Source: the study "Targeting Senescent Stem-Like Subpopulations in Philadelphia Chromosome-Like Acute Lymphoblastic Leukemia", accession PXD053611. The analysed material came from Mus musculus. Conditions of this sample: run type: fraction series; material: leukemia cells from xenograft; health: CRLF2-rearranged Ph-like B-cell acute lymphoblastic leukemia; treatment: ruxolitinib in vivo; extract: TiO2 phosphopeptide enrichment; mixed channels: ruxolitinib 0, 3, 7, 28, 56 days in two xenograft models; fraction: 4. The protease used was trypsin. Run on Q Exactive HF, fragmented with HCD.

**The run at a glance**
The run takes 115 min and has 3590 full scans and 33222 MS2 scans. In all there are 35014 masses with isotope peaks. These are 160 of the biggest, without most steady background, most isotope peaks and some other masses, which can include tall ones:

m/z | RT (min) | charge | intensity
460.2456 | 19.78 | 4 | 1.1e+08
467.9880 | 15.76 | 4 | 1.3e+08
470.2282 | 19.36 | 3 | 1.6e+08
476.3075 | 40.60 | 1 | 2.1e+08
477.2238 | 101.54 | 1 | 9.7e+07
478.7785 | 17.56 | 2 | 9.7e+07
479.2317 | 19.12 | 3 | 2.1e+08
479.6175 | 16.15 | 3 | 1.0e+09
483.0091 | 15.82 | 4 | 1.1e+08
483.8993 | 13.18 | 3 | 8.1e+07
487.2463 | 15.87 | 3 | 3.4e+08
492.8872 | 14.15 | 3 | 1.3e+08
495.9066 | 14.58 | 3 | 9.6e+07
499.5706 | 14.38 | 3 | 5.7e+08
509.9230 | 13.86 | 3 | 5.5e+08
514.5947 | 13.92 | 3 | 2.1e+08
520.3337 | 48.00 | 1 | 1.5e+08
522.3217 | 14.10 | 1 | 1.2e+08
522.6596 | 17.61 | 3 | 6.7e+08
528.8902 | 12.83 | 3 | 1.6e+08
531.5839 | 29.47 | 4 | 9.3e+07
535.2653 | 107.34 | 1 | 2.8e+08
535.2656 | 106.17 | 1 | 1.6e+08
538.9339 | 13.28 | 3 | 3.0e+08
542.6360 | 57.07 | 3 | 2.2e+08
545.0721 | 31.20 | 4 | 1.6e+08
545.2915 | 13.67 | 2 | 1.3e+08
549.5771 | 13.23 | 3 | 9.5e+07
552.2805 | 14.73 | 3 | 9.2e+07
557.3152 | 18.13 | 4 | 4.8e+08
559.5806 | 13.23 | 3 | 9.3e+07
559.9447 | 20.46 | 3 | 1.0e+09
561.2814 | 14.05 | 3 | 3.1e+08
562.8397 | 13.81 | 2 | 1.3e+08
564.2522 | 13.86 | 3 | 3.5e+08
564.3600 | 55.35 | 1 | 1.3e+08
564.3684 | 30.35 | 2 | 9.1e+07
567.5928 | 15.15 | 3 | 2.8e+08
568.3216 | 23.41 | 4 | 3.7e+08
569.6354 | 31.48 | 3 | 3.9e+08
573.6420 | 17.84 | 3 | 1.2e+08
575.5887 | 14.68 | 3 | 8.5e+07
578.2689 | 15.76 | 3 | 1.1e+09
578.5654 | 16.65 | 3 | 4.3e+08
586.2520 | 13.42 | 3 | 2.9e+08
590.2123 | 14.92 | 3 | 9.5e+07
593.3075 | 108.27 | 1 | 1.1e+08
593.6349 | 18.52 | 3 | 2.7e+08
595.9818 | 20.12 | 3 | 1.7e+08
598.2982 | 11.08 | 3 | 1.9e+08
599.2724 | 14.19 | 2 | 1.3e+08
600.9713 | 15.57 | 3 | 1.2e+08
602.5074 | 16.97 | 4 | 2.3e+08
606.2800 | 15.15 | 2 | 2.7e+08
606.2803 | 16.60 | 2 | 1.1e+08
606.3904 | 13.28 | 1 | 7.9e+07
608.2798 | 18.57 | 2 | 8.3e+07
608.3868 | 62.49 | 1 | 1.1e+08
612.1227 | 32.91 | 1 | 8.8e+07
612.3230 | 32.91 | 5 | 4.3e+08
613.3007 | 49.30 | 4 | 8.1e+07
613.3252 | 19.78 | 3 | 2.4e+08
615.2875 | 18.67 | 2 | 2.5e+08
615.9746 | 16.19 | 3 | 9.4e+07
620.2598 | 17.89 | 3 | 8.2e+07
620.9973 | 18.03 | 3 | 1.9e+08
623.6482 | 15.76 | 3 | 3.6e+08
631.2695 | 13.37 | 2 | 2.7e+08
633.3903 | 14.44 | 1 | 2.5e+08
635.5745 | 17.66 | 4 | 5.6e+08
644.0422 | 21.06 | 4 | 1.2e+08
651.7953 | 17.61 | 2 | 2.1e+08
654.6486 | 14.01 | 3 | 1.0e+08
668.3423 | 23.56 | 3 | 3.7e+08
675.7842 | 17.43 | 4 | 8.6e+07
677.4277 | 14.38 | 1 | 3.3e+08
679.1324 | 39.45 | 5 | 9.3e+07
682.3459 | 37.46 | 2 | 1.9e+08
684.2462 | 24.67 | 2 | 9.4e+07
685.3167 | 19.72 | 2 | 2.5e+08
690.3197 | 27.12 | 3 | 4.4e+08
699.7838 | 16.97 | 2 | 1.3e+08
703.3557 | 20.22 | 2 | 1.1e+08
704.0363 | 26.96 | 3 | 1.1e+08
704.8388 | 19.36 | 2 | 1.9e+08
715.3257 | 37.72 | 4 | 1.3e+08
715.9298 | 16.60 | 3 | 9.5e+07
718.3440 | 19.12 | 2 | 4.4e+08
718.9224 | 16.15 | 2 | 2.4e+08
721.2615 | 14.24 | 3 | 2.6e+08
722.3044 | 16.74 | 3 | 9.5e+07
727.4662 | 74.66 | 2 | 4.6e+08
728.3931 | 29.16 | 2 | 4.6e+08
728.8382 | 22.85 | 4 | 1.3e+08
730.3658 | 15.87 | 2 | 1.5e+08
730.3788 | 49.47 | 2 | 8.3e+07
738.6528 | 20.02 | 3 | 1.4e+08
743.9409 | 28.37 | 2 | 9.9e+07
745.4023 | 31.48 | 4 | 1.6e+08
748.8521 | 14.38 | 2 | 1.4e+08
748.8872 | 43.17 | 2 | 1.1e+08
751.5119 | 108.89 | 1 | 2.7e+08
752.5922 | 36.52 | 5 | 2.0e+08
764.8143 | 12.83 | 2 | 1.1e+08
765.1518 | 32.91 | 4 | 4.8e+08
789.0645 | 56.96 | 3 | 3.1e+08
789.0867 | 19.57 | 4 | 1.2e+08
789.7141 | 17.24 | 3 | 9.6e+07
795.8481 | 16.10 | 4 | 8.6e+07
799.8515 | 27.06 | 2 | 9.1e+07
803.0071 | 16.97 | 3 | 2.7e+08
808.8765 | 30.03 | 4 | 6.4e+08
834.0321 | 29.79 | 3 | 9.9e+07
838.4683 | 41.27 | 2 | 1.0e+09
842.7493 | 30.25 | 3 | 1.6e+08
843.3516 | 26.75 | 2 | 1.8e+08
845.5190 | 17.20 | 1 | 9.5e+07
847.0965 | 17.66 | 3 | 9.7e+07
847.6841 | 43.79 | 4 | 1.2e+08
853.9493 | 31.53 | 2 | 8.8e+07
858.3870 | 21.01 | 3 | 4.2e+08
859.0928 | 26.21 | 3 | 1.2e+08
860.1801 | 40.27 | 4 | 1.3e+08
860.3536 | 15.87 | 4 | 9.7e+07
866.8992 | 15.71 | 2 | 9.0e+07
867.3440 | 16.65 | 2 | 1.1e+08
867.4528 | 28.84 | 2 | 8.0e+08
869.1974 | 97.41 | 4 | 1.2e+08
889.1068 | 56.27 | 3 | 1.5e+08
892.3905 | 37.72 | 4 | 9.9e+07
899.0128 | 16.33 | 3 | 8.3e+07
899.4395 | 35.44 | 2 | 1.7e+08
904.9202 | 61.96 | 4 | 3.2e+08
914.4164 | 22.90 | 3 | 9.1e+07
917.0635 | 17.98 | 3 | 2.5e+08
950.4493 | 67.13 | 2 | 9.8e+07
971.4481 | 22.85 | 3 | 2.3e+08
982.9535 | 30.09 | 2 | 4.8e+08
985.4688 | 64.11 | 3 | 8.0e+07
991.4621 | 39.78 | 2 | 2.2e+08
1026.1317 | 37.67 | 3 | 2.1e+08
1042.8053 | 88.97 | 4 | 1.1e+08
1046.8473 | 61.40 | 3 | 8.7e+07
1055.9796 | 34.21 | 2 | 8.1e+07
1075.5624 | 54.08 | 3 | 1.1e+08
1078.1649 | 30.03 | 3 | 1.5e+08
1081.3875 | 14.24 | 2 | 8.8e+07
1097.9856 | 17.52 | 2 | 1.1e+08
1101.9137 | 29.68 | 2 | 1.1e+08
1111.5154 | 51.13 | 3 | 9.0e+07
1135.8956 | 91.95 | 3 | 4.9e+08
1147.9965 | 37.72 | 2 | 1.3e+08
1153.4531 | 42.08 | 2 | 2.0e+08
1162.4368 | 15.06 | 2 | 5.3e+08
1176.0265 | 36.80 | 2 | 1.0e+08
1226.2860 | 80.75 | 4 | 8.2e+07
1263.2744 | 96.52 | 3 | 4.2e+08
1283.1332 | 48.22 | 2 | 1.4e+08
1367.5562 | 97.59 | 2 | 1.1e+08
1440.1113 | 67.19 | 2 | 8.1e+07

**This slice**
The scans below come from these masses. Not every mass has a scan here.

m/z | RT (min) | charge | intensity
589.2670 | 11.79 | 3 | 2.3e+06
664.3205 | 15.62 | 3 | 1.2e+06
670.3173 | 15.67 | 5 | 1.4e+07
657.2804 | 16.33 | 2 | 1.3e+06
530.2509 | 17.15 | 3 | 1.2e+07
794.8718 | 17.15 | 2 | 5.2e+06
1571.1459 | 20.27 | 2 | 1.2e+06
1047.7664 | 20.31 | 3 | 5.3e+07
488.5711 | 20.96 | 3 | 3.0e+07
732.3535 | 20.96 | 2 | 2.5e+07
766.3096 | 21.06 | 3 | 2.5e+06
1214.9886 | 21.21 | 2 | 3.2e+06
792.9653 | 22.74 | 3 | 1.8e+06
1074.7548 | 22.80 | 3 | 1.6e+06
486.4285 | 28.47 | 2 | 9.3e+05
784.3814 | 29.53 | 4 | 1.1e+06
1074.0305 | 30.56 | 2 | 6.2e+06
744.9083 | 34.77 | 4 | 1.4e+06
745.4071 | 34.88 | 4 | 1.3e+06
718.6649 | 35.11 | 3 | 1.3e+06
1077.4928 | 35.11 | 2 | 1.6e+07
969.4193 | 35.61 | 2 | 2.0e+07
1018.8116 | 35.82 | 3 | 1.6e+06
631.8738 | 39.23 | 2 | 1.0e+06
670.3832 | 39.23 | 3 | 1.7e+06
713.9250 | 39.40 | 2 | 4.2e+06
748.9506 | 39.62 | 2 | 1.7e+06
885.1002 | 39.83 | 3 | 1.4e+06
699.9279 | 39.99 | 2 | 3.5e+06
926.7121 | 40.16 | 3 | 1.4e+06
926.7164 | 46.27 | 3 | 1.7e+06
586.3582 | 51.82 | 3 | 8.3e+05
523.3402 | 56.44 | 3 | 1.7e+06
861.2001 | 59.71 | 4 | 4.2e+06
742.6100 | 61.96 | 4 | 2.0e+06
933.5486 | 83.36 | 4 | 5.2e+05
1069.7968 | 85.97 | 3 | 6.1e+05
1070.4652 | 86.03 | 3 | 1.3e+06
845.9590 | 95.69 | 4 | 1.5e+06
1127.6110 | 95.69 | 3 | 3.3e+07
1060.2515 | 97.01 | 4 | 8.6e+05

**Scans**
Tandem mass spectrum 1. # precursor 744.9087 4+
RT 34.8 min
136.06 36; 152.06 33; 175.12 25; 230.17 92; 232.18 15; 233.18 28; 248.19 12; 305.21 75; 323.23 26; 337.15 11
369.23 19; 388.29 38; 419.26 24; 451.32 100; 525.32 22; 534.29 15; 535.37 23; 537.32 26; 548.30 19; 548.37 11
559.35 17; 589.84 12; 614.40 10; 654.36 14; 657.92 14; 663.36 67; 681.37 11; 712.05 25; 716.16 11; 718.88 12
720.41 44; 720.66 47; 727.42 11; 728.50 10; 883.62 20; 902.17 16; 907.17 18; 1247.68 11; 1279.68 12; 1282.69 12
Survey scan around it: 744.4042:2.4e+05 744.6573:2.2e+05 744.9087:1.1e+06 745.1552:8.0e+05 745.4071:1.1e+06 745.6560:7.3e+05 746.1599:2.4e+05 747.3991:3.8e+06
Proposed peptide: [TMTpro]-NEK[TMTpro]S[Phospho]EEEQSSASVK[TMTpro]K[TMTpro]
Certainty: 0.99
Labelled peaks:
y1: 451.32
y2: 883.62
y4^2: 535.37
y6^2: 614.40
y7^2: 657.92
y14^2: 1279.68
b1: 419.26
b2: 548.30
b4-98^2: 525.32
b5-98^2: 589.84
b6-98^2: 654.36
b7-98^2: 718.88
prec-98^4: 720.41
intact tag: 305.21
prec-98^4+i: 720.66

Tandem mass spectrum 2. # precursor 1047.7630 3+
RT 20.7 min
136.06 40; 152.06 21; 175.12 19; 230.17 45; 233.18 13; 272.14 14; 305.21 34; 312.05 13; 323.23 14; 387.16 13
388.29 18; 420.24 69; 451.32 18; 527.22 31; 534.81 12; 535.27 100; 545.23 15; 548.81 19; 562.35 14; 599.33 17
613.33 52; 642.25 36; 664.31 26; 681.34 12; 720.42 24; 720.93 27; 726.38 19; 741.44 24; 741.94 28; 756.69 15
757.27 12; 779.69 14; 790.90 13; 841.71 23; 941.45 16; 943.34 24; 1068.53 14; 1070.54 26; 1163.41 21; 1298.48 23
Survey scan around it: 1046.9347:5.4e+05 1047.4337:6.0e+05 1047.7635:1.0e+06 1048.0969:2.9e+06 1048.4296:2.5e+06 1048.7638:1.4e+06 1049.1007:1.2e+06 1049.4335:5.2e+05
Proposed peptide: [TMTpro]-DDEK[TMTpro]EPEEGEDDRDS[Phospho]ANGEDDS
Certainty: 0.90
Labelled peaks:
b1: 420.24
b2: 535.27
b3: 664.31
b4^2: 548.81
b5^2: 613.33
b7^2: 726.38
b8^2: 790.90
b11^2: 941.45
int DDR: 387.16
intact tag: 305.21

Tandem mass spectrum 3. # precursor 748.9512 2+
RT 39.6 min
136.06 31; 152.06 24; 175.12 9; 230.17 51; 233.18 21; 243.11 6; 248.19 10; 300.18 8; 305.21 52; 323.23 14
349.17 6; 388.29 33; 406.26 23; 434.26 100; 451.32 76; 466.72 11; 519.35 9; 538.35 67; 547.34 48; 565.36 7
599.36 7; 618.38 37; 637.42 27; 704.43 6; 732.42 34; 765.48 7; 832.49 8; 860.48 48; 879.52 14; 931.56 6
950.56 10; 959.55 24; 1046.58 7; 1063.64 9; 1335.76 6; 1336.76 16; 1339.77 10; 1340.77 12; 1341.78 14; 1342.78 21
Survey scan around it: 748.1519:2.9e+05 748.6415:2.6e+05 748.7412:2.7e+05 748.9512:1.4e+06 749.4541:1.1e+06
Proposed peptide: [TMTpro]-ELANQVSK[TMTpro]
Certainty: 0.99
Labelled peaks:
y1: 451.32
y2: 538.35
y3: 637.42
y4: 765.48
y5: 879.52
y6: 950.56
y7: 1063.64
b1: 434.26
b2: 547.34
b3: 618.38
b4: 732.42
b5: 860.48
b6: 959.55
b7: 1046.58
a1: 406.26
a2: 519.35
a4: 704.43
a5: 832.49
a6: 931.56
int NQ: 243.11
intact tag: 305.21

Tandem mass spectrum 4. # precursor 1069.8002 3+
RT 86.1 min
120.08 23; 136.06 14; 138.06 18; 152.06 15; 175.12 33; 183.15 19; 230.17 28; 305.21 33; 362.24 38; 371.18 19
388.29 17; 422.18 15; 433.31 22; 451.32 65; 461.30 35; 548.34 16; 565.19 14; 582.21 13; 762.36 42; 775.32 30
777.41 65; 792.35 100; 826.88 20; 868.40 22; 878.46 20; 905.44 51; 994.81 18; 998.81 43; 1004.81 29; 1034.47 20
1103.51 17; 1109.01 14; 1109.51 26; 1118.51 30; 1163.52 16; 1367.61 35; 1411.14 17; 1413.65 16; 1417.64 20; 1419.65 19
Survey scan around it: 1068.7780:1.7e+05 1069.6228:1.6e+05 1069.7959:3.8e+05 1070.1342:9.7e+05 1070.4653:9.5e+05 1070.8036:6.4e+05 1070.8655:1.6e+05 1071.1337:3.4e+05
Proposed peptide: [TMTpro]-GVSNDTS[Phospho]SLET[Phospho]ERGFEELPLC[Carbamidomethyl]SC[Carbamidomethyl]R
Certainty: 0.55
Other possibilities: [TMTpro]-GVSNDTSS[Phospho]LET[Phospho]ERGFEELPLC[Carbamidomethyl]SC[Carbamidomethyl]R (0.30); [TMTpro]-GVSNDTS[Phospho]S[Phospho]LETERGFEELPLC[Carbamidomethyl]SC[Carbamidomethyl]R (0.10)
The site of the modification is ambiguous.
Labelled peaks, taking the likeliest candidate:
y1: 175.12
y3: 422.18
y4: 582.21
y6: 792.35
y7: 905.44
y8: 1034.47
y9: 1163.52
y11: 1367.61
y12^2: 762.36
y13^2: 826.88
b1: 362.24
b2: 461.30
b3: 548.34
b5: 777.41
b6: 878.46
y4-17: 565.19
y6-17: 775.32
y14-98^2: 868.40
a2: 433.31
int PLC[Carbamidomethyl]: 371.18
imm F: 120.08
intact tag: 305.21

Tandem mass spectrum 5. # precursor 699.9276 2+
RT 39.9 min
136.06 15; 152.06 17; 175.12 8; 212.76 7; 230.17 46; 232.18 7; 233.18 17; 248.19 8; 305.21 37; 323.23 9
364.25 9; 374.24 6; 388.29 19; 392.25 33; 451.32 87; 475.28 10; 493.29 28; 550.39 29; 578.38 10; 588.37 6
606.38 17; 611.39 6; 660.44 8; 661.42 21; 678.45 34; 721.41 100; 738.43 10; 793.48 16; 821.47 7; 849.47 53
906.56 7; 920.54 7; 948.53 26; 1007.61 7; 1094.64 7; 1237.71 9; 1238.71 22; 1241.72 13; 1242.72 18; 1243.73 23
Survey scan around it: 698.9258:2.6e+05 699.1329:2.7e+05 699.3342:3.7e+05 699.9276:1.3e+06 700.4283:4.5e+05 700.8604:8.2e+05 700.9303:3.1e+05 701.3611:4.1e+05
Proposed peptide: [TMTpro]-STLDQVK[TMTpro]
Certainty: 0.99
Labelled peaks:
y1: 451.32
y2: 550.39
y3: 678.45
y4: 793.48
y5: 906.56
y6: 1007.61
b1: 392.25
b2: 493.29
b3: 606.38
b4: 721.41
b5: 849.47
b6: 948.53
y3-18: 660.44
y3-17: 661.42
b2-18: 475.28
b3-18: 588.37
a1: 364.25
a3: 578.38
a5: 821.47
a6: 920.54
intact tag: 305.21

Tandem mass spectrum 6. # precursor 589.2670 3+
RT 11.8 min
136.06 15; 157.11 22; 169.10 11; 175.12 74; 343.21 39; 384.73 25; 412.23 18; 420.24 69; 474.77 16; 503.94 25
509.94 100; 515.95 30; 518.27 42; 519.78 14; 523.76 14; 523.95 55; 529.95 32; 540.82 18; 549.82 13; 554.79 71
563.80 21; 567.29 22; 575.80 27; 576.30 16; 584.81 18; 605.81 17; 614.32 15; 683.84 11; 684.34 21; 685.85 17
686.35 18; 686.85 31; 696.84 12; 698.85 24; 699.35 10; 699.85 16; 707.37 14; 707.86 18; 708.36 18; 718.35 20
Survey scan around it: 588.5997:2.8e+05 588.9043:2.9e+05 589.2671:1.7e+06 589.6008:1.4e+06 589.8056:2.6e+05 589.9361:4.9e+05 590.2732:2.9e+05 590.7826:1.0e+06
Proposed peptide: [TMTpro]-DGHRYS[Phospho]RS[Phospho]PAR
Certainty: 0.55
Other possibilities: [TMTpro]-DGHRY[Phospho]SRS[Phospho]PAR (0.40)
The site of the modification is ambiguous.
Labelled peaks, taking the likeliest candidate:
y1: 175.12
y3: 343.21
b1: 420.24
b3: 614.32
y1-18: 157.11
y4-98: 412.23

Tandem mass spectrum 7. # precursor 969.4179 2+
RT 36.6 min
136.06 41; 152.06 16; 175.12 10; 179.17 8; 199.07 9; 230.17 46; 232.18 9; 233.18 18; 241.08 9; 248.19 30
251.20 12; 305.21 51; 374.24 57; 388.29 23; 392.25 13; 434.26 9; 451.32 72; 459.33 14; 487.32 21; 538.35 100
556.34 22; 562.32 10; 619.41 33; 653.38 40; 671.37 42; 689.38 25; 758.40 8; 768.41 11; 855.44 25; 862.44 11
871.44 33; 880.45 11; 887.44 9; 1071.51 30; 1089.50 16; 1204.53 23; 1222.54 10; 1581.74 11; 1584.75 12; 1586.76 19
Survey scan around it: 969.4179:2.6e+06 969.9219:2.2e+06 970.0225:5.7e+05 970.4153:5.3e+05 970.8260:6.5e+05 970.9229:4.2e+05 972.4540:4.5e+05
Proposed peptide: [TMTpro]-SLS[Phospho]DS[Phospho]ESDDSK[TMTpro]
Certainty: 0.40
Other possibilities: [TMTpro]-S[Phospho]LS[Phospho]DSESDDSK[TMTpro] (0.35); [TMTpro]-S[Phospho]LSDS[Phospho]ESDDSK[TMTpro] (0.20)
The site of the modification is ambiguous.
Labelled peaks, taking the likeliest candidate:
y1: 451.32
y2: 538.35
y3: 653.38
y4: 768.41
y5: 855.44
b1: 392.25
b2-18: 487.32
b4-98: 689.38
intact tag: 305.21

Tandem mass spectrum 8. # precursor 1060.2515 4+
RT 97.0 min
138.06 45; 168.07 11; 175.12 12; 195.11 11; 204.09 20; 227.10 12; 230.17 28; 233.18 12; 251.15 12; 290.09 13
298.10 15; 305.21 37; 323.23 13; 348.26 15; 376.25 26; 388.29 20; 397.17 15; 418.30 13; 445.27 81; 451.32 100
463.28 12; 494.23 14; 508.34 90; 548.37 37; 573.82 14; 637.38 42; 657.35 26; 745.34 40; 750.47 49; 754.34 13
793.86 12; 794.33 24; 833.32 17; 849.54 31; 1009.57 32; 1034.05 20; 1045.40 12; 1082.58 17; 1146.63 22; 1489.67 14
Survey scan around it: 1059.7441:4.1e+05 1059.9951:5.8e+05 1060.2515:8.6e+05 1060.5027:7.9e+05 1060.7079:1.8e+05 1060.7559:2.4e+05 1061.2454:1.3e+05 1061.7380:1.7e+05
Proposed peptide: [TMTpro]-AS[Phospho]PGS[Phospho]SSGGDRS[Phospho]PPPPPPPPPSDEALLHC[Carbamidomethyl]VLEGK[TMTpro]
Certainty: 0.10
Other possibilities: [TMTpro]-ASPGS[Phospho]SSGGDRS[Phospho]PPPPPPPPPS[Phospho]DEALLHC[Carbamidomethyl]VLEGK[TMTpro] (0.10); [TMTpro]-AS[Phospho]PGSSSGGDRS[Phospho]PPPPPPPPPS[Phospho]DEALLHC[Carbamidomethyl]VLEGK[TMTpro] (0.10); [TMTpro]-AS[Phospho]PGSS[Phospho]SGGDRS[Phospho]PPPPPPPPPSDEALLHC[Carbamidomethyl]VLEGK[TMTpro] (0.05)
The site of the modification is ambiguous.
Labelled peaks, taking the likeliest candidate:
y1: 451.32
y2: 508.34
y3: 637.38
y4: 750.47
y5: 849.54
y6: 1009.57
y7: 1146.63
y7^2: 573.82
b1: 376.25
b2-98: 445.27
a1: 348.26
int PP: 195.11
int LH: 251.15
int HC[Carbamidomethyl]: 298.10
int PPSD: 397.17
int PPPSD: 494.23
intact tag: 305.21

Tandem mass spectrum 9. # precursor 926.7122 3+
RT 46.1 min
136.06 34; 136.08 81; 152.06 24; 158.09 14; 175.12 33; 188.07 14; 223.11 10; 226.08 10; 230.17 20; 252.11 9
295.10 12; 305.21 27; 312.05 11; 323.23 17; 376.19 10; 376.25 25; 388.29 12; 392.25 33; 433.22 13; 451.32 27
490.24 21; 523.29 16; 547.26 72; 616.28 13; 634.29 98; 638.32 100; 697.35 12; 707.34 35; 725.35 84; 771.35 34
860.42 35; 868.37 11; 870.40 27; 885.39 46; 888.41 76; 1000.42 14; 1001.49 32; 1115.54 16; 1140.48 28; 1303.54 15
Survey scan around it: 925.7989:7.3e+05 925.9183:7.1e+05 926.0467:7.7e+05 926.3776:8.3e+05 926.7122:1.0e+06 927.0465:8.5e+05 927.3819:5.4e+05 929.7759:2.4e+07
Proposed peptide: [TMTpro]-SMDSYLNQS[Phospho]YGM[Oxidation]DNHSGGGGGSR via the M+1 peak
Certainty: 0.70
Other possibilities: [TMTpro]-SMDSYLNQ[Deamidated]S[Phospho]YGM[Oxidation]DNHSGGGGGSR (0.20); [TMTpro]-SMDSYLNQSY[Phospho]GM[Oxidation]DNHSGGGGGSR via the M+1 peak (0.10)
Labelled peaks, taking the likeliest candidate:
y1: 175.12
y4: 376.19
y5: 433.22
y6: 490.24
y7: 547.26
y8: 634.29
y9: 771.35
y10: 885.39
y11: 1000.42
b1: 392.25
b2: 523.29
b3: 638.32
b4: 725.35
b5: 888.41
b6: 1001.49
b7: 1115.54
y1-17: 158.09
y8-18: 616.28
y10-17: 868.37
y13-64: 1140.48
y14-64: 1303.54
b4-18: 707.34
b5-18: 870.40
a4: 697.35
a5: 860.42
int NH: 252.11
imm Y: 136.08
intact tag: 305.21

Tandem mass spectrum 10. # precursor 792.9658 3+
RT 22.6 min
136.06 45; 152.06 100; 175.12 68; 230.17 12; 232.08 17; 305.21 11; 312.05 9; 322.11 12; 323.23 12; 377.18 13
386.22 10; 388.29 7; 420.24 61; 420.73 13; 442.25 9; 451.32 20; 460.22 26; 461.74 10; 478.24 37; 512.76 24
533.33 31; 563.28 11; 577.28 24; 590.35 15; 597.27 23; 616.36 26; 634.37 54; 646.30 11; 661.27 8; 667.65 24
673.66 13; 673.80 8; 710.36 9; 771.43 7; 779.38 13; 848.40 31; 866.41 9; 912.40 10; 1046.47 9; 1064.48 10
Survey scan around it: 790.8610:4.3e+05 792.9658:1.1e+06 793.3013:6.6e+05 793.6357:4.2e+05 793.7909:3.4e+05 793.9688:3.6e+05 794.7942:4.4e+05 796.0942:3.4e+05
Proposed peptide: [TMTpro]-DLTHS[Phospho]DSES[Phospho]S[Phospho]LHM[Oxidation]SDR
Certainty: 0.55
Other possibilities: [TMTpro]-DLTHS[Phospho]DS[Phospho]ESS[Phospho]LHM[Oxidation]SDR (0.25); [TMTpro]-DLTHS[Phospho]DS[Phospho]ES[Phospho]SLHM[Oxidation]SDR (0.20)
The site of the modification is ambiguous.
Labelled peaks, taking the likeliest candidate:
y1: 175.12
y3: 377.18
y5: 661.27
b1: 420.24
b2: 533.33
b3: 634.37
b4: 771.43
b4^2: 386.22
y4-64: 460.22
y5-64: 597.27
y6-64: 710.36
b3-18: 616.36
b5-98^2: 420.73
b6-98^2: 478.24
intact tag: 305.21

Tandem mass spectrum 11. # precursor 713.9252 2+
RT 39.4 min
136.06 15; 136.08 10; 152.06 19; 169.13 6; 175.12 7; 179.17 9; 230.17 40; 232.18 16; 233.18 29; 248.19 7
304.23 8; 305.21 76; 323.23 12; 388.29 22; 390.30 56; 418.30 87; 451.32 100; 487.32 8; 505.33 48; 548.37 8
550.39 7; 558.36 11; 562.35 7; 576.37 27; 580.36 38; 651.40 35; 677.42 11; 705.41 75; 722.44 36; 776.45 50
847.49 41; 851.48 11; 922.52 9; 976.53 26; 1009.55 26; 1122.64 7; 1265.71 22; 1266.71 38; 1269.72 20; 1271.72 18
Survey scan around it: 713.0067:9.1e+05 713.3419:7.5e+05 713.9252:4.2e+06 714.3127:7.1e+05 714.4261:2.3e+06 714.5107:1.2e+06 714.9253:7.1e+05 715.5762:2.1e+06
Proposed peptide: [TMTpro]-LSAEAAEK[TMTpro]
Certainty: 0.99
Labelled peaks:
y1: 451.32
y2: 580.36
y3: 651.40
y4: 722.44
y5: 851.48
y6: 922.52
y7: 1009.55
b1: 418.30
b2: 505.33
b3: 576.37
b4: 705.41
b5: 776.45
b6: 847.49
b7: 976.53
y2-18: 562.35
b2-18: 487.32
b3-18: 558.36
a1: 390.30
a3: 548.37
a4: 677.42
intact tag: 305.21

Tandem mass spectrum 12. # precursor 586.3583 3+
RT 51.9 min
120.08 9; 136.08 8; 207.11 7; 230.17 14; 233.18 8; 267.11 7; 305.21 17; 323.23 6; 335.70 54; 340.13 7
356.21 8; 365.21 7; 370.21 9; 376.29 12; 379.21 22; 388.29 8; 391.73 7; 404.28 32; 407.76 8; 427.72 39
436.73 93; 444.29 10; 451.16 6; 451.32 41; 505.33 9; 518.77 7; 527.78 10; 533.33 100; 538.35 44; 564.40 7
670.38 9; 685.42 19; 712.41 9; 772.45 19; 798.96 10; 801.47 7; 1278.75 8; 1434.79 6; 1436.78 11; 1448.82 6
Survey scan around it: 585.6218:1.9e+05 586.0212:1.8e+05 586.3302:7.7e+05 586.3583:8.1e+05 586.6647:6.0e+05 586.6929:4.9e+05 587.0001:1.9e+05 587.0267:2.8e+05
Proposed peptide: [TMTpro]-RPGNIYSTLK[TMTpro]
Certainty: 0.90
Labelled peaks:
y1: 451.32
y2: 564.40
b4^2: 365.21
y9-18: 1278.75
b4-17: 712.41
b4-18^2: 356.21
imm Y: 136.08
intact tag: 305.21

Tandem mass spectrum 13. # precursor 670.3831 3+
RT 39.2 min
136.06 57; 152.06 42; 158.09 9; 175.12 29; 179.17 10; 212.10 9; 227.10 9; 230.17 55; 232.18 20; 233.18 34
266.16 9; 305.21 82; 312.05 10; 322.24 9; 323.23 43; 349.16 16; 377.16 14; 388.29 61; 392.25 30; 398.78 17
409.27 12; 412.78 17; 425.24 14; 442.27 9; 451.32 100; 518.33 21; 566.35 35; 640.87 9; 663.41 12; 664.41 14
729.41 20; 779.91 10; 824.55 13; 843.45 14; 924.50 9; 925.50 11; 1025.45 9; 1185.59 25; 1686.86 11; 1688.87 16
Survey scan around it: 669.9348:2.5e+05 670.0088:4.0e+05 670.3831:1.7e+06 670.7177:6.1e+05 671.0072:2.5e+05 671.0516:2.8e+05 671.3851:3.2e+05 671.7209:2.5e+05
Proposed peptide: [TMTpro]-SK[TMTpro]PNMNYDK[TMTpro]
Certainty: 0.99
Labelled peaks:
y1: 451.32
y2: 566.35
y3: 729.41
y4: 843.45
y7: 1185.59
b1: 392.25
b2: 824.55
b2^2: 412.78
b4^2: 518.33
b6^2: 640.87
b8^2: 779.91
intact tag: 305.21

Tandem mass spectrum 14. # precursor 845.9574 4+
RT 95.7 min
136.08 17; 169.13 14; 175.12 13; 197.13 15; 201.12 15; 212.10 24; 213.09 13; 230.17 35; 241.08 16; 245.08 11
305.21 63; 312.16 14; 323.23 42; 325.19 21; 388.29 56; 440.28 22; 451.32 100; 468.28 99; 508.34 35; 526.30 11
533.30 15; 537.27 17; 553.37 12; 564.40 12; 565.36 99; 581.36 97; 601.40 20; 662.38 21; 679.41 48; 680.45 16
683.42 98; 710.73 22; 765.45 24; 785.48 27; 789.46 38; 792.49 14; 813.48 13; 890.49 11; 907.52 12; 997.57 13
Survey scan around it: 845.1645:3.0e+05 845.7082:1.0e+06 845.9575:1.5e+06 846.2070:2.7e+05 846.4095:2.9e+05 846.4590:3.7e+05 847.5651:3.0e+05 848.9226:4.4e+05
Proposed peptide: [TMTpro]-YLPSPAK[TMTpro]PDPNLY[Phospho]N[Deamidated]TLDLNGGK[TMTpro]
Certainty: 0.35
Other possibilities: [TMTpro]-YLPSPAK[TMTpro]PDPN[Deamidated]LY[Phospho]NTLDLNGGK[TMTpro] (0.30); [TMTpro]-YLPSPAK[TMTpro]PDPNLY[Phospho]NTLDLNGGK[TMTpro] via the M+1 peak (0.15); [TMTpro]-YLPSPAK[TMTpro]PDPNLYNT[Phospho]LDLNGGK[TMTpro] via the M+1 peak (0.10)
Labelled peaks, taking the likeliest candidate:
y1: 451.32
y2: 508.34
y3: 565.36
y4: 679.41
y5: 792.49
y6: 907.52
b1: 468.28
b2: 581.36
b4: 765.45
b7^2: 683.42
b9^2: 789.46
y4-17: 662.38
y6-17: 890.49
a1: 440.28
a2: 553.37
int PN: 212.10
int PD: 213.09
int PNL: 325.19
int PDPNL: 537.27
int PAK[TMTpro]: 601.40
int PSPAK[TMTpro]: 785.48
int PAK[TMTpro]PD: 813.48
imm Y: 136.08
intact tag: 305.21

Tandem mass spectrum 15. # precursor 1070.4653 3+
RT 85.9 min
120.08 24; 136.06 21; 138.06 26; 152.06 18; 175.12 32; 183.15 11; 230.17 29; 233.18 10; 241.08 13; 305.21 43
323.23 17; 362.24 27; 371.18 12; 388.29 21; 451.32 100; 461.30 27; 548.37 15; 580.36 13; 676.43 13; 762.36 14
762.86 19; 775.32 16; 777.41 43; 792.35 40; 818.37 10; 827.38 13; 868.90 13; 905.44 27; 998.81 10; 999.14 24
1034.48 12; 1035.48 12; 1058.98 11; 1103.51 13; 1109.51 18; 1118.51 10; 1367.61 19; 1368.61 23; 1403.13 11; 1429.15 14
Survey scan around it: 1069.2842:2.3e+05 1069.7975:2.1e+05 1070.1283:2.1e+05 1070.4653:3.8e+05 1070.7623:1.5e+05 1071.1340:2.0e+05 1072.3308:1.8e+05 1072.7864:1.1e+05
Proposed peptide: [TMTpro]-GVSNDTS[Phospho]S[Phospho]LETERGFEELPLC[Carbamidomethyl]SC[Carbamidomethyl]R via the M+2 peak
Certainty: 0.20
Other possibilities: [TMTpro]-GVSNDT[Phospho]S[Phospho]SLETERGFEELPLC[Carbamidomethyl]SC[Carbamidomethyl]R via the M+2 peak (0.20); [TMTpro]-GVSNDTS[Phospho]SLET[Phospho]ERGFEELPLC[Carbamidomethyl]SC[Carbamidomethyl]R via the M+2 peak (0.15); [TMTpro]-GVSNDT[Phospho]SS[Phospho]LETERGFEELPLC[Carbamidomethyl]SC[Carbamidomethyl]R via the M+2 peak (0.15)
The site of the modification is ambiguous.
Labelled peaks, taking the likeliest candidate:
y1: 175.12
y6: 792.35
y7: 905.44
y8: 1034.48
y11: 1367.61
y12^2: 762.36
b1: 362.24
b2: 461.30
b5: 777.41
y6-17: 775.32
y13-17^2: 818.37
int PLC[Carbamidomethyl]: 371.18
imm F: 120.08
intact tag: 305.21
y12^2+i: 762.86
y8+i: 1035.48
y11+i: 1368.61

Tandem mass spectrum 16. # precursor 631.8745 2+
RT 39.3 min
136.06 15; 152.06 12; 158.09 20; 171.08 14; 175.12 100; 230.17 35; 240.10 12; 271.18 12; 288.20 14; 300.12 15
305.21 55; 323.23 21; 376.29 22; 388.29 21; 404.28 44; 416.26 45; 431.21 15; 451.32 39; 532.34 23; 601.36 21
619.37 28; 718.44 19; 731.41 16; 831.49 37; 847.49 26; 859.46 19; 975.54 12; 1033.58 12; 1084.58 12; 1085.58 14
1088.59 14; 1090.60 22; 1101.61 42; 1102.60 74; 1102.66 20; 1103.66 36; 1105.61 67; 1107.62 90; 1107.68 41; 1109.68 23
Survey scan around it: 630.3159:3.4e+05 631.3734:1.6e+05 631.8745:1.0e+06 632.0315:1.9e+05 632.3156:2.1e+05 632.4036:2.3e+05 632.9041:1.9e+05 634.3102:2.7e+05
Proposed peptide: [TMTpro]-VQSVEQIR
Certainty: 0.99
Labelled peaks:
y1: 175.12
y2: 288.20
y3: 416.26
y6: 731.41
y7: 859.46
b1: 404.28
b2: 532.34
b3: 619.37
b4: 718.44
b5: 847.49
b6: 975.54
y1-17: 158.09
y2-17: 271.18
b3-18: 601.36
a1: 376.29
intact tag: 305.21

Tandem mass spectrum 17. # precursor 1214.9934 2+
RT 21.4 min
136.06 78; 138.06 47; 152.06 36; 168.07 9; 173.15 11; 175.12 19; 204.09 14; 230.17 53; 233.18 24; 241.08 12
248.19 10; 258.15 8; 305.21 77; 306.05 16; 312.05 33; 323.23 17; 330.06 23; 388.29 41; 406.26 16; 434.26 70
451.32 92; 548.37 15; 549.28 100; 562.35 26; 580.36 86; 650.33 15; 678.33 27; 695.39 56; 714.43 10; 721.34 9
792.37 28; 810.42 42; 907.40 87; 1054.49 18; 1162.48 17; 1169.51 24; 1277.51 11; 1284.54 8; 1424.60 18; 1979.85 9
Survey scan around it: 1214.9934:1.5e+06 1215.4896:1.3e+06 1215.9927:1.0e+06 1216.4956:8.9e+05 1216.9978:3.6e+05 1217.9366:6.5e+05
Proposed peptide: [TMTpro]-EDENDAS[Phospho]DDEDDDEK[TMTpro]
Certainty: 0.99
Labelled peaks:
y1: 451.32
y2: 580.36
y3: 695.39
y4: 810.42
y6: 1054.49
y7: 1169.51
y8: 1284.54
b1: 434.26
b2: 549.28
b3: 678.33
b4: 792.37
b5: 907.40
y2-18: 562.35
y10-98: 1424.60
b8-98: 1162.48
b9-98: 1277.51
a1: 406.26
a3: 650.33
intact tag: 305.21

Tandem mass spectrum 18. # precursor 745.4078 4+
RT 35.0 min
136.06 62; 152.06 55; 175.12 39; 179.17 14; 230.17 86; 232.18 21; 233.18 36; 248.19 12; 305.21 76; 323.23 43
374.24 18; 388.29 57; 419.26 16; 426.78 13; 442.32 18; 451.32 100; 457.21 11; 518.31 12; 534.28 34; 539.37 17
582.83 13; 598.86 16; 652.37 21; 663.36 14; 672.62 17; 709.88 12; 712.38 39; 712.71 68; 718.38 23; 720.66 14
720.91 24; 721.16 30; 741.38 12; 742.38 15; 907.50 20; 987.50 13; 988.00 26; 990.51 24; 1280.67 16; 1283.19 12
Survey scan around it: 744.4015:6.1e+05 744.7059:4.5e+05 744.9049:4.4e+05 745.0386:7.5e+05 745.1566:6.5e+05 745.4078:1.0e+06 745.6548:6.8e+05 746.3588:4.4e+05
Proposed peptide: [TMTpro]-NEK[TMTpro]SEEEQS[Phospho]SASVK[TMTpro]K[TMTpro] via the M+2 peak
Certainty: 0.25
Other possibilities: [TMTpro]-NEK[TMTpro]SEEEQSSAS[Phospho]VK[TMTpro]K[TMTpro] via the M+2 peak (0.20); [TMTpro]-NEK[TMTpro]SEEEQSS[Phospho]ASVK[TMTpro]K[TMTpro] via the M+2 peak (0.20)
The site of the modification is ambiguous.
Labelled peaks, taking the likeliest candidate:
y1: 451.32
y2^2: 442.32
b1: 419.26
b6^2: 663.36
y12-17^2: 990.51
intact tag: 305.21

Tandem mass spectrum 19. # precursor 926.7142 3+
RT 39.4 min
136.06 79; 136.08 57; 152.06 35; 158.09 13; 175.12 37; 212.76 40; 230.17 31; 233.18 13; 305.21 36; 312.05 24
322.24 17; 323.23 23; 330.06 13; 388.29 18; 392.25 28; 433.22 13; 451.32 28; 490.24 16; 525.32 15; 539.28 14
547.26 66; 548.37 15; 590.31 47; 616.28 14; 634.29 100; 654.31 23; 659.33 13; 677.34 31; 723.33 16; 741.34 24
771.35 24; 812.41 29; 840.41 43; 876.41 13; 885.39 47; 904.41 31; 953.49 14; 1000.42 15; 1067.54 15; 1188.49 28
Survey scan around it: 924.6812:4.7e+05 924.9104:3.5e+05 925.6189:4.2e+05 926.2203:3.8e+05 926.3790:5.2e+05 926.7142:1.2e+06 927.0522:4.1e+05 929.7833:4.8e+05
Proposed peptide: [TMTpro]-SM[Oxidation]DSYLNQS[Phospho]YGMDNHSGGGGGSR via the M+1 peak
Certainty: 0.65
Other possibilities: [TMTpro]-SM[Oxidation]DSYLNQSY[Phospho]GMDNHSGGGGGSR via the M+1 peak (0.20); [TMTpro]-SM[Oxidation]DSY[Phospho]LNQSYGMDNHSGGGGGSR via the M+1 peak (0.05)
The site of the modification is ambiguous.
Labelled peaks, taking the likeliest candidate:
y1: 175.12
y5: 433.22
y6: 490.24
y7: 547.26
y8: 634.29
y9: 771.35
y10: 885.39
y11: 1000.42
y13: 1188.49
b1: 392.25
b2: 539.28
b3: 654.31
b4: 741.34
b5: 904.41
y1-17: 158.09
y8-18: 616.28
b3-64: 590.31
b4-64: 677.34
b4-18: 723.33
b5-64: 840.41
b6-64: 953.49
b7-64: 1067.54
a5: 876.41
imm Y: 136.08
intact tag: 305.21

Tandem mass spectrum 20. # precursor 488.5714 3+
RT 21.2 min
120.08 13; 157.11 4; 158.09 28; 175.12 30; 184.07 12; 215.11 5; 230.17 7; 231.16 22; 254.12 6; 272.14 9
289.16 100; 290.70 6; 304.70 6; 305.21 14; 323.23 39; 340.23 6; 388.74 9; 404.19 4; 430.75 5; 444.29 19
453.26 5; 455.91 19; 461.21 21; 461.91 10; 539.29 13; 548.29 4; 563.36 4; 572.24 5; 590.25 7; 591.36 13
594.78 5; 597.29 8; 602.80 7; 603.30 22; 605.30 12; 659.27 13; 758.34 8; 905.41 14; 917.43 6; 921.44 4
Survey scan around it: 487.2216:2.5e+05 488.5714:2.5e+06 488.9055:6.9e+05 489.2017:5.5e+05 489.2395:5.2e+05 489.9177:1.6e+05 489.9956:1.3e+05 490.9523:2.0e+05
Proposed peptide: [TMTpro]-RFVS[Phospho]EGDGGR
Certainty: 0.99
Labelled peaks:
y1: 175.12
y3: 289.16
y4: 404.19
y5: 461.21
y6: 590.25
b1^2: 231.16
b2^2: 304.70
y1-18: 157.11
y1-17: 158.09
y2-17: 215.11
y3-17: 272.14
y6-18: 572.24
y7-98: 659.27
y8-98: 758.34
y9-98: 905.41
b2-17: 591.36
b4-98^2: 388.74
b5-98^2: 453.26
b7-98^2: 539.29
prec-98^3: 455.91
imm F: 120.08
intact tag: 305.21

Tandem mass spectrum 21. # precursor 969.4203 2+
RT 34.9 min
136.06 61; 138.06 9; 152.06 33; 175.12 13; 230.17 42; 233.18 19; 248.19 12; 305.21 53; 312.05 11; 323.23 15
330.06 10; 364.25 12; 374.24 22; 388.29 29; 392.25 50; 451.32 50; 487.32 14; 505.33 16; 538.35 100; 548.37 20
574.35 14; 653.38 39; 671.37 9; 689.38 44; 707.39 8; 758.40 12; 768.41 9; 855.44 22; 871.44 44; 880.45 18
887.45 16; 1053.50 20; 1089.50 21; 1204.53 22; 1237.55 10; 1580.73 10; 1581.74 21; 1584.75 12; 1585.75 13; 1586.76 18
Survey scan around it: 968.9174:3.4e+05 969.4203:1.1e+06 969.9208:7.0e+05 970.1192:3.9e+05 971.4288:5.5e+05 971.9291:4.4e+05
Proposed peptide: [TMTpro]-SLS[Phospho]DS[Phospho]ESDDSK[TMTpro]
Certainty: 0.95
Labelled peaks:
y1: 451.32
y2: 538.35
y3: 653.38
y4: 768.41
y5: 855.44
b1: 392.25
b2: 505.33
y7-98: 1053.50
b2-18: 487.32
b3-98: 574.35
b4-98: 689.38
a1: 364.25
intact tag: 305.21

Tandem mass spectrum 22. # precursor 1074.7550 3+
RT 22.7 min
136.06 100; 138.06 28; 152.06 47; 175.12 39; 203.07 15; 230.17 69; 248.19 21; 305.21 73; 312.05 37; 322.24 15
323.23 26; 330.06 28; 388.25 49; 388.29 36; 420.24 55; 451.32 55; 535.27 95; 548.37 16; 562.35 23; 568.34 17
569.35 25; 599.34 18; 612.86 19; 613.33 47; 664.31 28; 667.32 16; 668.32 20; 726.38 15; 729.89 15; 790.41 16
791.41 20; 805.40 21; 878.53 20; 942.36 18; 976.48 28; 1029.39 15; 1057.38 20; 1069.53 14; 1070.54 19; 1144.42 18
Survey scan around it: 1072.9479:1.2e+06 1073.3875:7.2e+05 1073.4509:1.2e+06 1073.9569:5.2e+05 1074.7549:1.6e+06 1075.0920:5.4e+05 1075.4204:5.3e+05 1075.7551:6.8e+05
Proposed peptide: [TMTpro]-DDEK[TMTpro]EPEEGEDDRDS[Phospho]ANGEDDS[Phospho] via the M+1 peak
Certainty: 0.60
Other possibilities: [TMTpro]-DDEK[TMTpro]EPEEGEDDRDS[Phospho]AN[Deamidated]GEDDS[Phospho] (0.15)
The 1 Da shift has two readings: isotope or deamidation.
Labelled peaks, taking the likeliest candidate:
b1: 420.24
b2: 535.27
b3: 664.31
b5^2: 613.33
b7^2: 726.38
y2-98: 203.07
intact tag: 305.21

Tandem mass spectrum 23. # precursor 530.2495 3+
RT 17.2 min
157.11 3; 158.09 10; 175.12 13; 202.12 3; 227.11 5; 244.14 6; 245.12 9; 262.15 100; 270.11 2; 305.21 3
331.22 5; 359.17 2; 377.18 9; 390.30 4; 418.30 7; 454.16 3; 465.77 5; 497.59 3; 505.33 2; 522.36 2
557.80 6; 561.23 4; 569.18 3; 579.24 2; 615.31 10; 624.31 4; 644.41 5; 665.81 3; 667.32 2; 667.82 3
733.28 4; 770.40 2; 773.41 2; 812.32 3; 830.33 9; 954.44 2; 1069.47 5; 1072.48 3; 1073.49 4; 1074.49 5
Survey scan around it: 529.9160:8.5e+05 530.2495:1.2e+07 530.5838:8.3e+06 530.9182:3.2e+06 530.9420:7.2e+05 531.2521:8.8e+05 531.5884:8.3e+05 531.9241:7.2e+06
Proposed peptide: [TMTpro]-ISRPGDS[Phospho]DDSR
Certainty: 0.99
Labelled peaks:
y1: 175.12
y2: 262.15
y3: 377.18
b1: 418.30
b2: 505.33
b3^2: 331.22
b6^2: 465.77
y1-18: 157.11
y1-17: 158.09
y2-18: 244.14
y2-17: 245.12
y3-18: 359.17
y5-98: 561.23
y7-98: 733.28
y8-98: 830.33
b3-17: 644.41
b8-98^2: 557.80
b9-98^2: 615.31
a1: 390.30
prec-98^3: 497.59
int PGD: 270.11
intact tag: 305.21

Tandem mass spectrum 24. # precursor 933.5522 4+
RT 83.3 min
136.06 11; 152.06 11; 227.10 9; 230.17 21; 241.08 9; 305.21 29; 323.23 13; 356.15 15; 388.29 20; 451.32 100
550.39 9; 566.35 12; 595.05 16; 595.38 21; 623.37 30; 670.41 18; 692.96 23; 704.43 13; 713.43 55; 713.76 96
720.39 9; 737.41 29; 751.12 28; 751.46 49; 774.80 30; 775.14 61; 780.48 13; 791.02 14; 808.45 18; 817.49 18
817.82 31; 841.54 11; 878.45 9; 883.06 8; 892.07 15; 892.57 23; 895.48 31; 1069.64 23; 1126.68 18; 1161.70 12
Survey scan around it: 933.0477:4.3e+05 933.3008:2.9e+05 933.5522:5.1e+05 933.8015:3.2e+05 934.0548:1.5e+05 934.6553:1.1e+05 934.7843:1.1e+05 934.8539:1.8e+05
Proposed peptide: [TMTpro]-K[TMTpro]QSK[TMTpro]PVTTPEEIAQVATISANGDK[TMTpro] via the M+2 peak
Certainty: 0.98
Labelled peaks:
y1: 451.32
y2: 566.35
y3: 623.37
y4: 737.41
y5: 808.45
y6: 895.48
b4^2: 692.96
b6^2: 791.02
b7^2: 841.54
b8^2: 892.07
b8^3: 595.05
b10^3: 670.41
b11^2: 1069.64
b11^3: 713.43
b12^3: 751.12
b13^2: 1161.70
b13^3: 774.80
b14^3: 817.49
y4-17: 720.39
y6-17: 878.45
b8-18^2: 883.06
int PE: 227.10
int PEE: 356.15
intact tag: 305.21
b8^3+i: 595.38
b11^3+i: 713.76
b12^3+i: 751.46
b13^3+i: 775.14
b14^3+i: 817.82
b8^2+i: 892.57

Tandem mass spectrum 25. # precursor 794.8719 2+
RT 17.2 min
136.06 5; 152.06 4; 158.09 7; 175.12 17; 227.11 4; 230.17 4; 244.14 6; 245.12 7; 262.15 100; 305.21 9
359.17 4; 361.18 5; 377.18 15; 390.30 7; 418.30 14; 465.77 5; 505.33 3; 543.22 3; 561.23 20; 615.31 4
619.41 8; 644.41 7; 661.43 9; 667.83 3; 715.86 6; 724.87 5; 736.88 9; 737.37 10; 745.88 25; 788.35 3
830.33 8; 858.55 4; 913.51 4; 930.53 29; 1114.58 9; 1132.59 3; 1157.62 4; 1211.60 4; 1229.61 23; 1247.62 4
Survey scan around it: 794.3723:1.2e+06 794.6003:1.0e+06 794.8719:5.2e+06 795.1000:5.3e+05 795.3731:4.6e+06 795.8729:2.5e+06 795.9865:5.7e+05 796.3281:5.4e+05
Same neutral mass as scan 23, in a different charge state and at about the same time. The peaks in common include scan 23's b1, b2, b6^2, y1, y2 and y3.
Proposed peptide: [TMTpro]-ISRPGDS[Phospho]DDSR
Certainty: 0.99
Labelled peaks:
y1: 175.12
y2: 262.15
y3: 377.18
b1: 418.30
b2: 505.33
b3: 661.43
b6: 930.53
b6^2: 465.77
y1-17: 158.09
y2-18: 244.14
y2-17: 245.12
y3-18: 359.17
y5-98: 561.23
y8-98: 830.33
b3-17: 644.41
b6-17: 913.51
b8-98: 1114.58
b9-98: 1229.61
b9-98^2: 615.31
a1: 390.30
prec-98^2: 745.88
intact tag: 305.21

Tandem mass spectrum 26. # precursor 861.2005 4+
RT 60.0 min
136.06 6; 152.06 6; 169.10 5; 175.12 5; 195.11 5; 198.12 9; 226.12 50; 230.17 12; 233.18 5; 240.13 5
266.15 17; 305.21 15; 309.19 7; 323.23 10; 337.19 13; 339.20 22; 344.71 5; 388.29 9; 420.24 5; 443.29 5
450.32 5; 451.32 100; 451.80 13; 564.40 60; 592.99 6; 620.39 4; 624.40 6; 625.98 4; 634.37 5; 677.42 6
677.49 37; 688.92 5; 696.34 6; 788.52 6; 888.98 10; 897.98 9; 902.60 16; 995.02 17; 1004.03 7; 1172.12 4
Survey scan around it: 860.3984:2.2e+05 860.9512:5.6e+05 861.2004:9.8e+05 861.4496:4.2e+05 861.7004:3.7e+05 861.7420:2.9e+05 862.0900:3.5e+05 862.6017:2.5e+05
Proposed peptide: unassigned

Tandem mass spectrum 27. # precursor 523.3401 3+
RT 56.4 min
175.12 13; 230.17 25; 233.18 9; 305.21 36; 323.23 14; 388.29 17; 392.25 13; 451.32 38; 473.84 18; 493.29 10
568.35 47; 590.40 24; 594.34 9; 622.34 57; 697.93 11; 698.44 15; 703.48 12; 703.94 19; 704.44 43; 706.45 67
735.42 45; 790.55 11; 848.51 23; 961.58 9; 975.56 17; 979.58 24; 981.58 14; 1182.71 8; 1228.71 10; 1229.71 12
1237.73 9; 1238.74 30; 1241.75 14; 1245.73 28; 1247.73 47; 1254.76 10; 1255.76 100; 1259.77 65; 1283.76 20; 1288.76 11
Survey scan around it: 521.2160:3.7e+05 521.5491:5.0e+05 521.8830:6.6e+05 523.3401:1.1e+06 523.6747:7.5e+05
Proposed peptide: no confident match

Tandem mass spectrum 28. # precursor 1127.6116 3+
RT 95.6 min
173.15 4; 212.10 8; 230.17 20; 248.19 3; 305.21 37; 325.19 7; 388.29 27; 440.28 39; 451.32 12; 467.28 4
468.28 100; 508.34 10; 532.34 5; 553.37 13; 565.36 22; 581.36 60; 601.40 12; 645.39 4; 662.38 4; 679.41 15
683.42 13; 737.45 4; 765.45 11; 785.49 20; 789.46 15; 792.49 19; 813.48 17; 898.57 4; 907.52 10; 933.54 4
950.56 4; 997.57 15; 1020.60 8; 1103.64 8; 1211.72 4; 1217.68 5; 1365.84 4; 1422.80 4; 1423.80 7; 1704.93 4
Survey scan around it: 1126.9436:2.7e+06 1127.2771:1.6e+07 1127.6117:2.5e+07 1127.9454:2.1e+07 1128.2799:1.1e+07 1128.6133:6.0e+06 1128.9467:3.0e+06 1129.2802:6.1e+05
Proposed peptide: [TMTpro]-YLPSPAK[TMTpro]PDPNLYNT[Phospho]LDLNGGK[TMTpro] via the M+1 peak
Certainty: 0.99
Labelled peaks:
y1: 451.32
y2: 508.34
y3: 565.36
y4: 679.41
y5: 792.49
y6: 907.52
y7: 1020.60
b1: 468.28
b2: 581.36
b4: 765.45
b6: 933.54
b7: 1365.84
b7^2: 683.42
b9^2: 789.46
y4-17: 662.38
y8-98: 1103.64
y9-98: 1217.68
y13-98: 1704.93
a1: 440.28
a2: 553.37
a4: 737.45
int PN: 212.10
int PNL: 325.19
int PAK[TMTpro]: 601.40
int K[TMTpro]PD: 645.39
int PSPAK[TMTpro]: 785.49
int PAK[TMTpro]PD: 813.48
intact tag: 305.21

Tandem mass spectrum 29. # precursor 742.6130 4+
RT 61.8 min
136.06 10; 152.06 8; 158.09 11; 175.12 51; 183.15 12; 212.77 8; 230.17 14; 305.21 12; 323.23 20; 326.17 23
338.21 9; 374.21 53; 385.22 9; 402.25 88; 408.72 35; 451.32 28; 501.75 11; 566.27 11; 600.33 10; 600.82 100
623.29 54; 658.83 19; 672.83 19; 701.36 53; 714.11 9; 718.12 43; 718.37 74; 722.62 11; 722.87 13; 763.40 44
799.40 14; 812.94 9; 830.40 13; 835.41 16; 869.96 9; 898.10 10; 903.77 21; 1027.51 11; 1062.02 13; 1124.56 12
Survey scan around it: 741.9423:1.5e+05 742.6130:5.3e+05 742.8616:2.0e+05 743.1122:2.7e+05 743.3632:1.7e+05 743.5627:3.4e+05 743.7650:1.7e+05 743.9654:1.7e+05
Proposed peptide: [TMTpro]-GRNDS[Phospho]GEENVPLDLTREPSDNLR
Certainty: 0.99
Labelled peaks:
y1: 175.12
y3: 402.25
y6: 701.36
y7: 830.40
y10^2: 600.82
y13^2: 763.40
y14^2: 812.94
y15^2: 869.96
y18^2: 1027.51
b4^2: 374.21
y1-17: 158.09
y3-17: 385.22
y19-98^2: 1062.02
b5-98^2: 408.72
b7-98^2: 501.75
b8-98^2: 566.27
b9-98^2: 623.29
b10-98^2: 672.83
b13-98^2: 835.41
prec-98^4: 718.12
int PLD: 326.17
intact tag: 305.21
prec-98^4+i: 718.37

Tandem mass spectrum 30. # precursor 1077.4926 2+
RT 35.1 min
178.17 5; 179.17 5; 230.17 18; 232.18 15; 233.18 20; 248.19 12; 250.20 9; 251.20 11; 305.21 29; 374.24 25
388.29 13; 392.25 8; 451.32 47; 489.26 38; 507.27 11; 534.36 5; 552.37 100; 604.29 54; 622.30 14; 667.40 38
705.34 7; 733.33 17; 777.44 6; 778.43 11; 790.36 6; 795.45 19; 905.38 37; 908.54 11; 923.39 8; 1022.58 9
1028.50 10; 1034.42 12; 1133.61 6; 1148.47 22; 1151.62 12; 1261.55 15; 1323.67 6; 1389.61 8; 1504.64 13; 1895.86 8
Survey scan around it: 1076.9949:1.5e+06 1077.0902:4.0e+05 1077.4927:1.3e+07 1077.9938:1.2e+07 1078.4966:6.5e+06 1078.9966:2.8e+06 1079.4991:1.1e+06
Proposed peptide: [TMTpro]-S[Phospho]DDEGDENLQDTK[TMTpro]
Certainty: 0.99
Labelled peaks:
y1: 451.32
y2: 552.37
y3: 667.40
y4: 795.45
y5: 908.54
y6: 1022.58
y7: 1151.62
y9: 1323.67
y2-18: 534.36
y4-18: 777.44
y4-17: 778.43
y7-18: 1133.61
b2-98: 489.26
b3-98: 604.29
b4-98: 733.33
b5-98: 790.36
b6-98: 905.38
b7-98: 1034.42
b8-98: 1148.47
b9-98: 1261.55
b10-98: 1389.61
b11-98: 1504.64
prec-98^2: 1028.50
intact tag: 305.21

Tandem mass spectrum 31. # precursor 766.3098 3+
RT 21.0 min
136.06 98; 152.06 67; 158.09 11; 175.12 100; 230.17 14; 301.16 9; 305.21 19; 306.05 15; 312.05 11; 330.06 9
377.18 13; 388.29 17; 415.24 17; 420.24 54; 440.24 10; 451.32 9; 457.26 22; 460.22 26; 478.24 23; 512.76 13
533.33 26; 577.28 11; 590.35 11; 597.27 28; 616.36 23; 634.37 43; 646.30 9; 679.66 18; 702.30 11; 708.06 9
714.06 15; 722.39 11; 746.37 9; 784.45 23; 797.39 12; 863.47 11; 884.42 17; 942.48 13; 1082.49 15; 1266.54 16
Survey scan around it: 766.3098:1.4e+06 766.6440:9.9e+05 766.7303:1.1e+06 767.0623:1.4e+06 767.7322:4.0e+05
Proposed peptide: [TMTpro]-DLTHS[Phospho]DSESS[Phospho]LHM[Oxidation]SDR
Certainty: 0.45
Other possibilities: [TMTpro]-DLTHS[Phospho]DSES[Phospho]SLHM[Oxidation]SDR (0.25); [TMTpro]-DLTHS[Phospho]DS[Phospho]ESSLHM[Oxidation]SDR (0.10)
The site of the modification is ambiguous.
Labelled peaks, taking the likeliest candidate:
y1: 175.12
y3: 377.18
b1: 420.24
b2: 533.33
b3: 634.37
y1-17: 158.09
y4-64: 460.22
y5-64: 597.27
b3-18: 616.36
b6-98^2: 478.24
intact tag: 305.21

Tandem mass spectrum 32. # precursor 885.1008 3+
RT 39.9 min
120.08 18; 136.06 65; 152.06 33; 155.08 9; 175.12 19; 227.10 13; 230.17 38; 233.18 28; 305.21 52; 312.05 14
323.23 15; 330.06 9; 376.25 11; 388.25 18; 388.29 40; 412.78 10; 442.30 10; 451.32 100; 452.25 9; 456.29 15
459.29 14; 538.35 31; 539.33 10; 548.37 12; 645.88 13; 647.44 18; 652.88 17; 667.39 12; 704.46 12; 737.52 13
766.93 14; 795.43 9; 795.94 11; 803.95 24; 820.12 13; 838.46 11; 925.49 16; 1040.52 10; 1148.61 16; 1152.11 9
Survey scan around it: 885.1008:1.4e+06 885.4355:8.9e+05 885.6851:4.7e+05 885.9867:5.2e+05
Proposed peptide: [TMTpro]-K[TMTpro]SSPS[Phospho]TGS[Phospho]LDSGNESK[TMTpro]
Certainty: 0.50
Other possibilities: [TMTpro]-K[TMTpro]SSPS[Phospho]T[Phospho]GSLDSGNESK[TMTpro] (0.30); [TMTpro]-K[TMTpro]SS[Phospho]PSTGS[Phospho]LDSGNESK[TMTpro] (0.10); [TMTpro]-K[TMTpro]SS[Phospho]PST[Phospho]GSLDSGNESK[TMTpro] (0.05)
The site of the modification is ambiguous.
Labelled peaks, taking the likeliest candidate:
y1: 451.32
y2: 538.35
y3: 667.39
y5: 838.46
y6: 925.49
y7: 1040.52
b1: 737.52
b2^2: 412.78
b3^2: 456.29
b5-98^2: 539.33
intact tag: 305.21

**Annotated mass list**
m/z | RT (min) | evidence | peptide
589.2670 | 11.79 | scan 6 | [TMTpro]-DGHRYS[Phospho]RS[Phospho]PAR (site uncertain)
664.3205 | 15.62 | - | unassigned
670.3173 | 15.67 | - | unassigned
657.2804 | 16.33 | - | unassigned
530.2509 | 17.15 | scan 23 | [TMTpro]-ISRPGDS[Phospho]DDSR
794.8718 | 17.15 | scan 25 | [TMTpro]-ISRPGDS[Phospho]DDSR
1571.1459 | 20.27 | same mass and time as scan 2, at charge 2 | [TMTpro]-DDEK[TMTpro]EPEEGEDDRDS[Phospho]ANGEDDS
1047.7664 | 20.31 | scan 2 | [TMTpro]-DDEK[TMTpro]EPEEGEDDRDS[Phospho]ANGEDDS
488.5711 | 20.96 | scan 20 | [TMTpro]-RFVS[Phospho]EGDGGR
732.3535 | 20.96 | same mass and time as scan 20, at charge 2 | [TMTpro]-RFVS[Phospho]EGDGGR
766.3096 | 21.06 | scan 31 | [TMTpro]-DLTHS[Phospho]DSESS[Phospho]LHM[Oxidation]SDR (only a guess)
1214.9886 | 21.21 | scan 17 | [TMTpro]-EDENDAS[Phospho]DDEDDDEK[TMTpro]
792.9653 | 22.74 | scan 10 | [TMTpro]-DLTHS[Phospho]DSES[Phospho]S[Phospho]LHM[Oxidation]SDR (site uncertain)
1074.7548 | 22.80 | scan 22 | [TMTpro]-DDEK[TMTpro]EPEEGEDDRDS[Phospho]ANGEDDS[Phospho] via the M+1 peak (uncertain)
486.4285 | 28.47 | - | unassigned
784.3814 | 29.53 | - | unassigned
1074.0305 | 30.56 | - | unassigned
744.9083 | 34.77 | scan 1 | [TMTpro]-NEK[TMTpro]S[Phospho]EEEQSSASVK[TMTpro]K[TMTpro]
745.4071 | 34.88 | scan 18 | [TMTpro]-NEK[TMTpro]SEEEQS[Phospho]SASVK[TMTpro]K[TMTpro] via the M+2 peak (only a guess)
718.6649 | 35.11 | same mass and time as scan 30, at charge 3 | [TMTpro]-S[Phospho]DDEGDENLQDTK[TMTpro]
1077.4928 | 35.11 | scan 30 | [TMTpro]-S[Phospho]DDEGDENLQDTK[TMTpro]
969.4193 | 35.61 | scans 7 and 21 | [TMTpro]-SLS[Phospho]DS[Phospho]ESDDSK[TMTpro]
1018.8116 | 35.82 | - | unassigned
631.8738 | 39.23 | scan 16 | [TMTpro]-VQSVEQIR
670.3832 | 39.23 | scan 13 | [TMTpro]-SK[TMTpro]PNMNYDK[TMTpro]
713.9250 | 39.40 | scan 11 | [TMTpro]-LSAEAAEK[TMTpro]
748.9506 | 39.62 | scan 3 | [TMTpro]-ELANQVSK[TMTpro]
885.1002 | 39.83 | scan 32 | [TMTpro]-K[TMTpro]SSPS[Phospho]TGS[Phospho]LDSGNESK[TMTpro] (site uncertain)
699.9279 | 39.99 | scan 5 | [TMTpro]-STLDQVK[TMTpro]
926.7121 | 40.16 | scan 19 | [TMTpro]-SM[Oxidation]DSYLNQS[Phospho]YGMDNHSGGGGGSR via the M+1 peak (site uncertain)
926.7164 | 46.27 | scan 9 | [TMTpro]-SMDSYLNQS[Phospho]YGM[Oxidation]DNHSGGGGGSR via the M+1 peak (modification uncertain)
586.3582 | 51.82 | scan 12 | [TMTpro]-RPGNIYSTLK[TMTpro]
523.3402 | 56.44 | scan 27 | unassigned
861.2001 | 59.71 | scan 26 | unassigned
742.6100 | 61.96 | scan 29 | [TMTpro]-GRNDS[Phospho]GEENVPLDLTREPSDNLR
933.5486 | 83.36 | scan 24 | [TMTpro]-K[TMTpro]QSK[TMTpro]PVTTPEEIAQVATISANGDK[TMTpro] via the M+2 peak
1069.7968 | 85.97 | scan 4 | [TMTpro]-GVSNDTS[Phospho]SLET[Phospho]ERGFEELPLC[Carbamidomethyl]SC[Carbamidomethyl]R (site uncertain)
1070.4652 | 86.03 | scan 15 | [TMTpro]-GVSNDTS[Phospho]S[Phospho]LETERGFEELPLC[Carbamidomethyl]SC[Carbamidomethyl]R via the M+2 peak (only a guess)
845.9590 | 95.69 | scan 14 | [TMTpro]-YLPSPAK[TMTpro]PDPNLY[Phospho]N[Deamidated]TLDLNGGK[TMTpro] (modification uncertain)
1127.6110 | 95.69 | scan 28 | [TMTpro]-YLPSPAK[TMTpro]PDPNLYNT[Phospho]LDLNGGK[TMTpro] via the M+1 peak
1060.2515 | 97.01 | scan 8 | [TMTpro]-AS[Phospho]PGS[Phospho]SSGGDRS[Phospho]PPPPPPPPPSDEALLHC[Carbamidomethyl]VLEGK[TMTpro] (only a guess)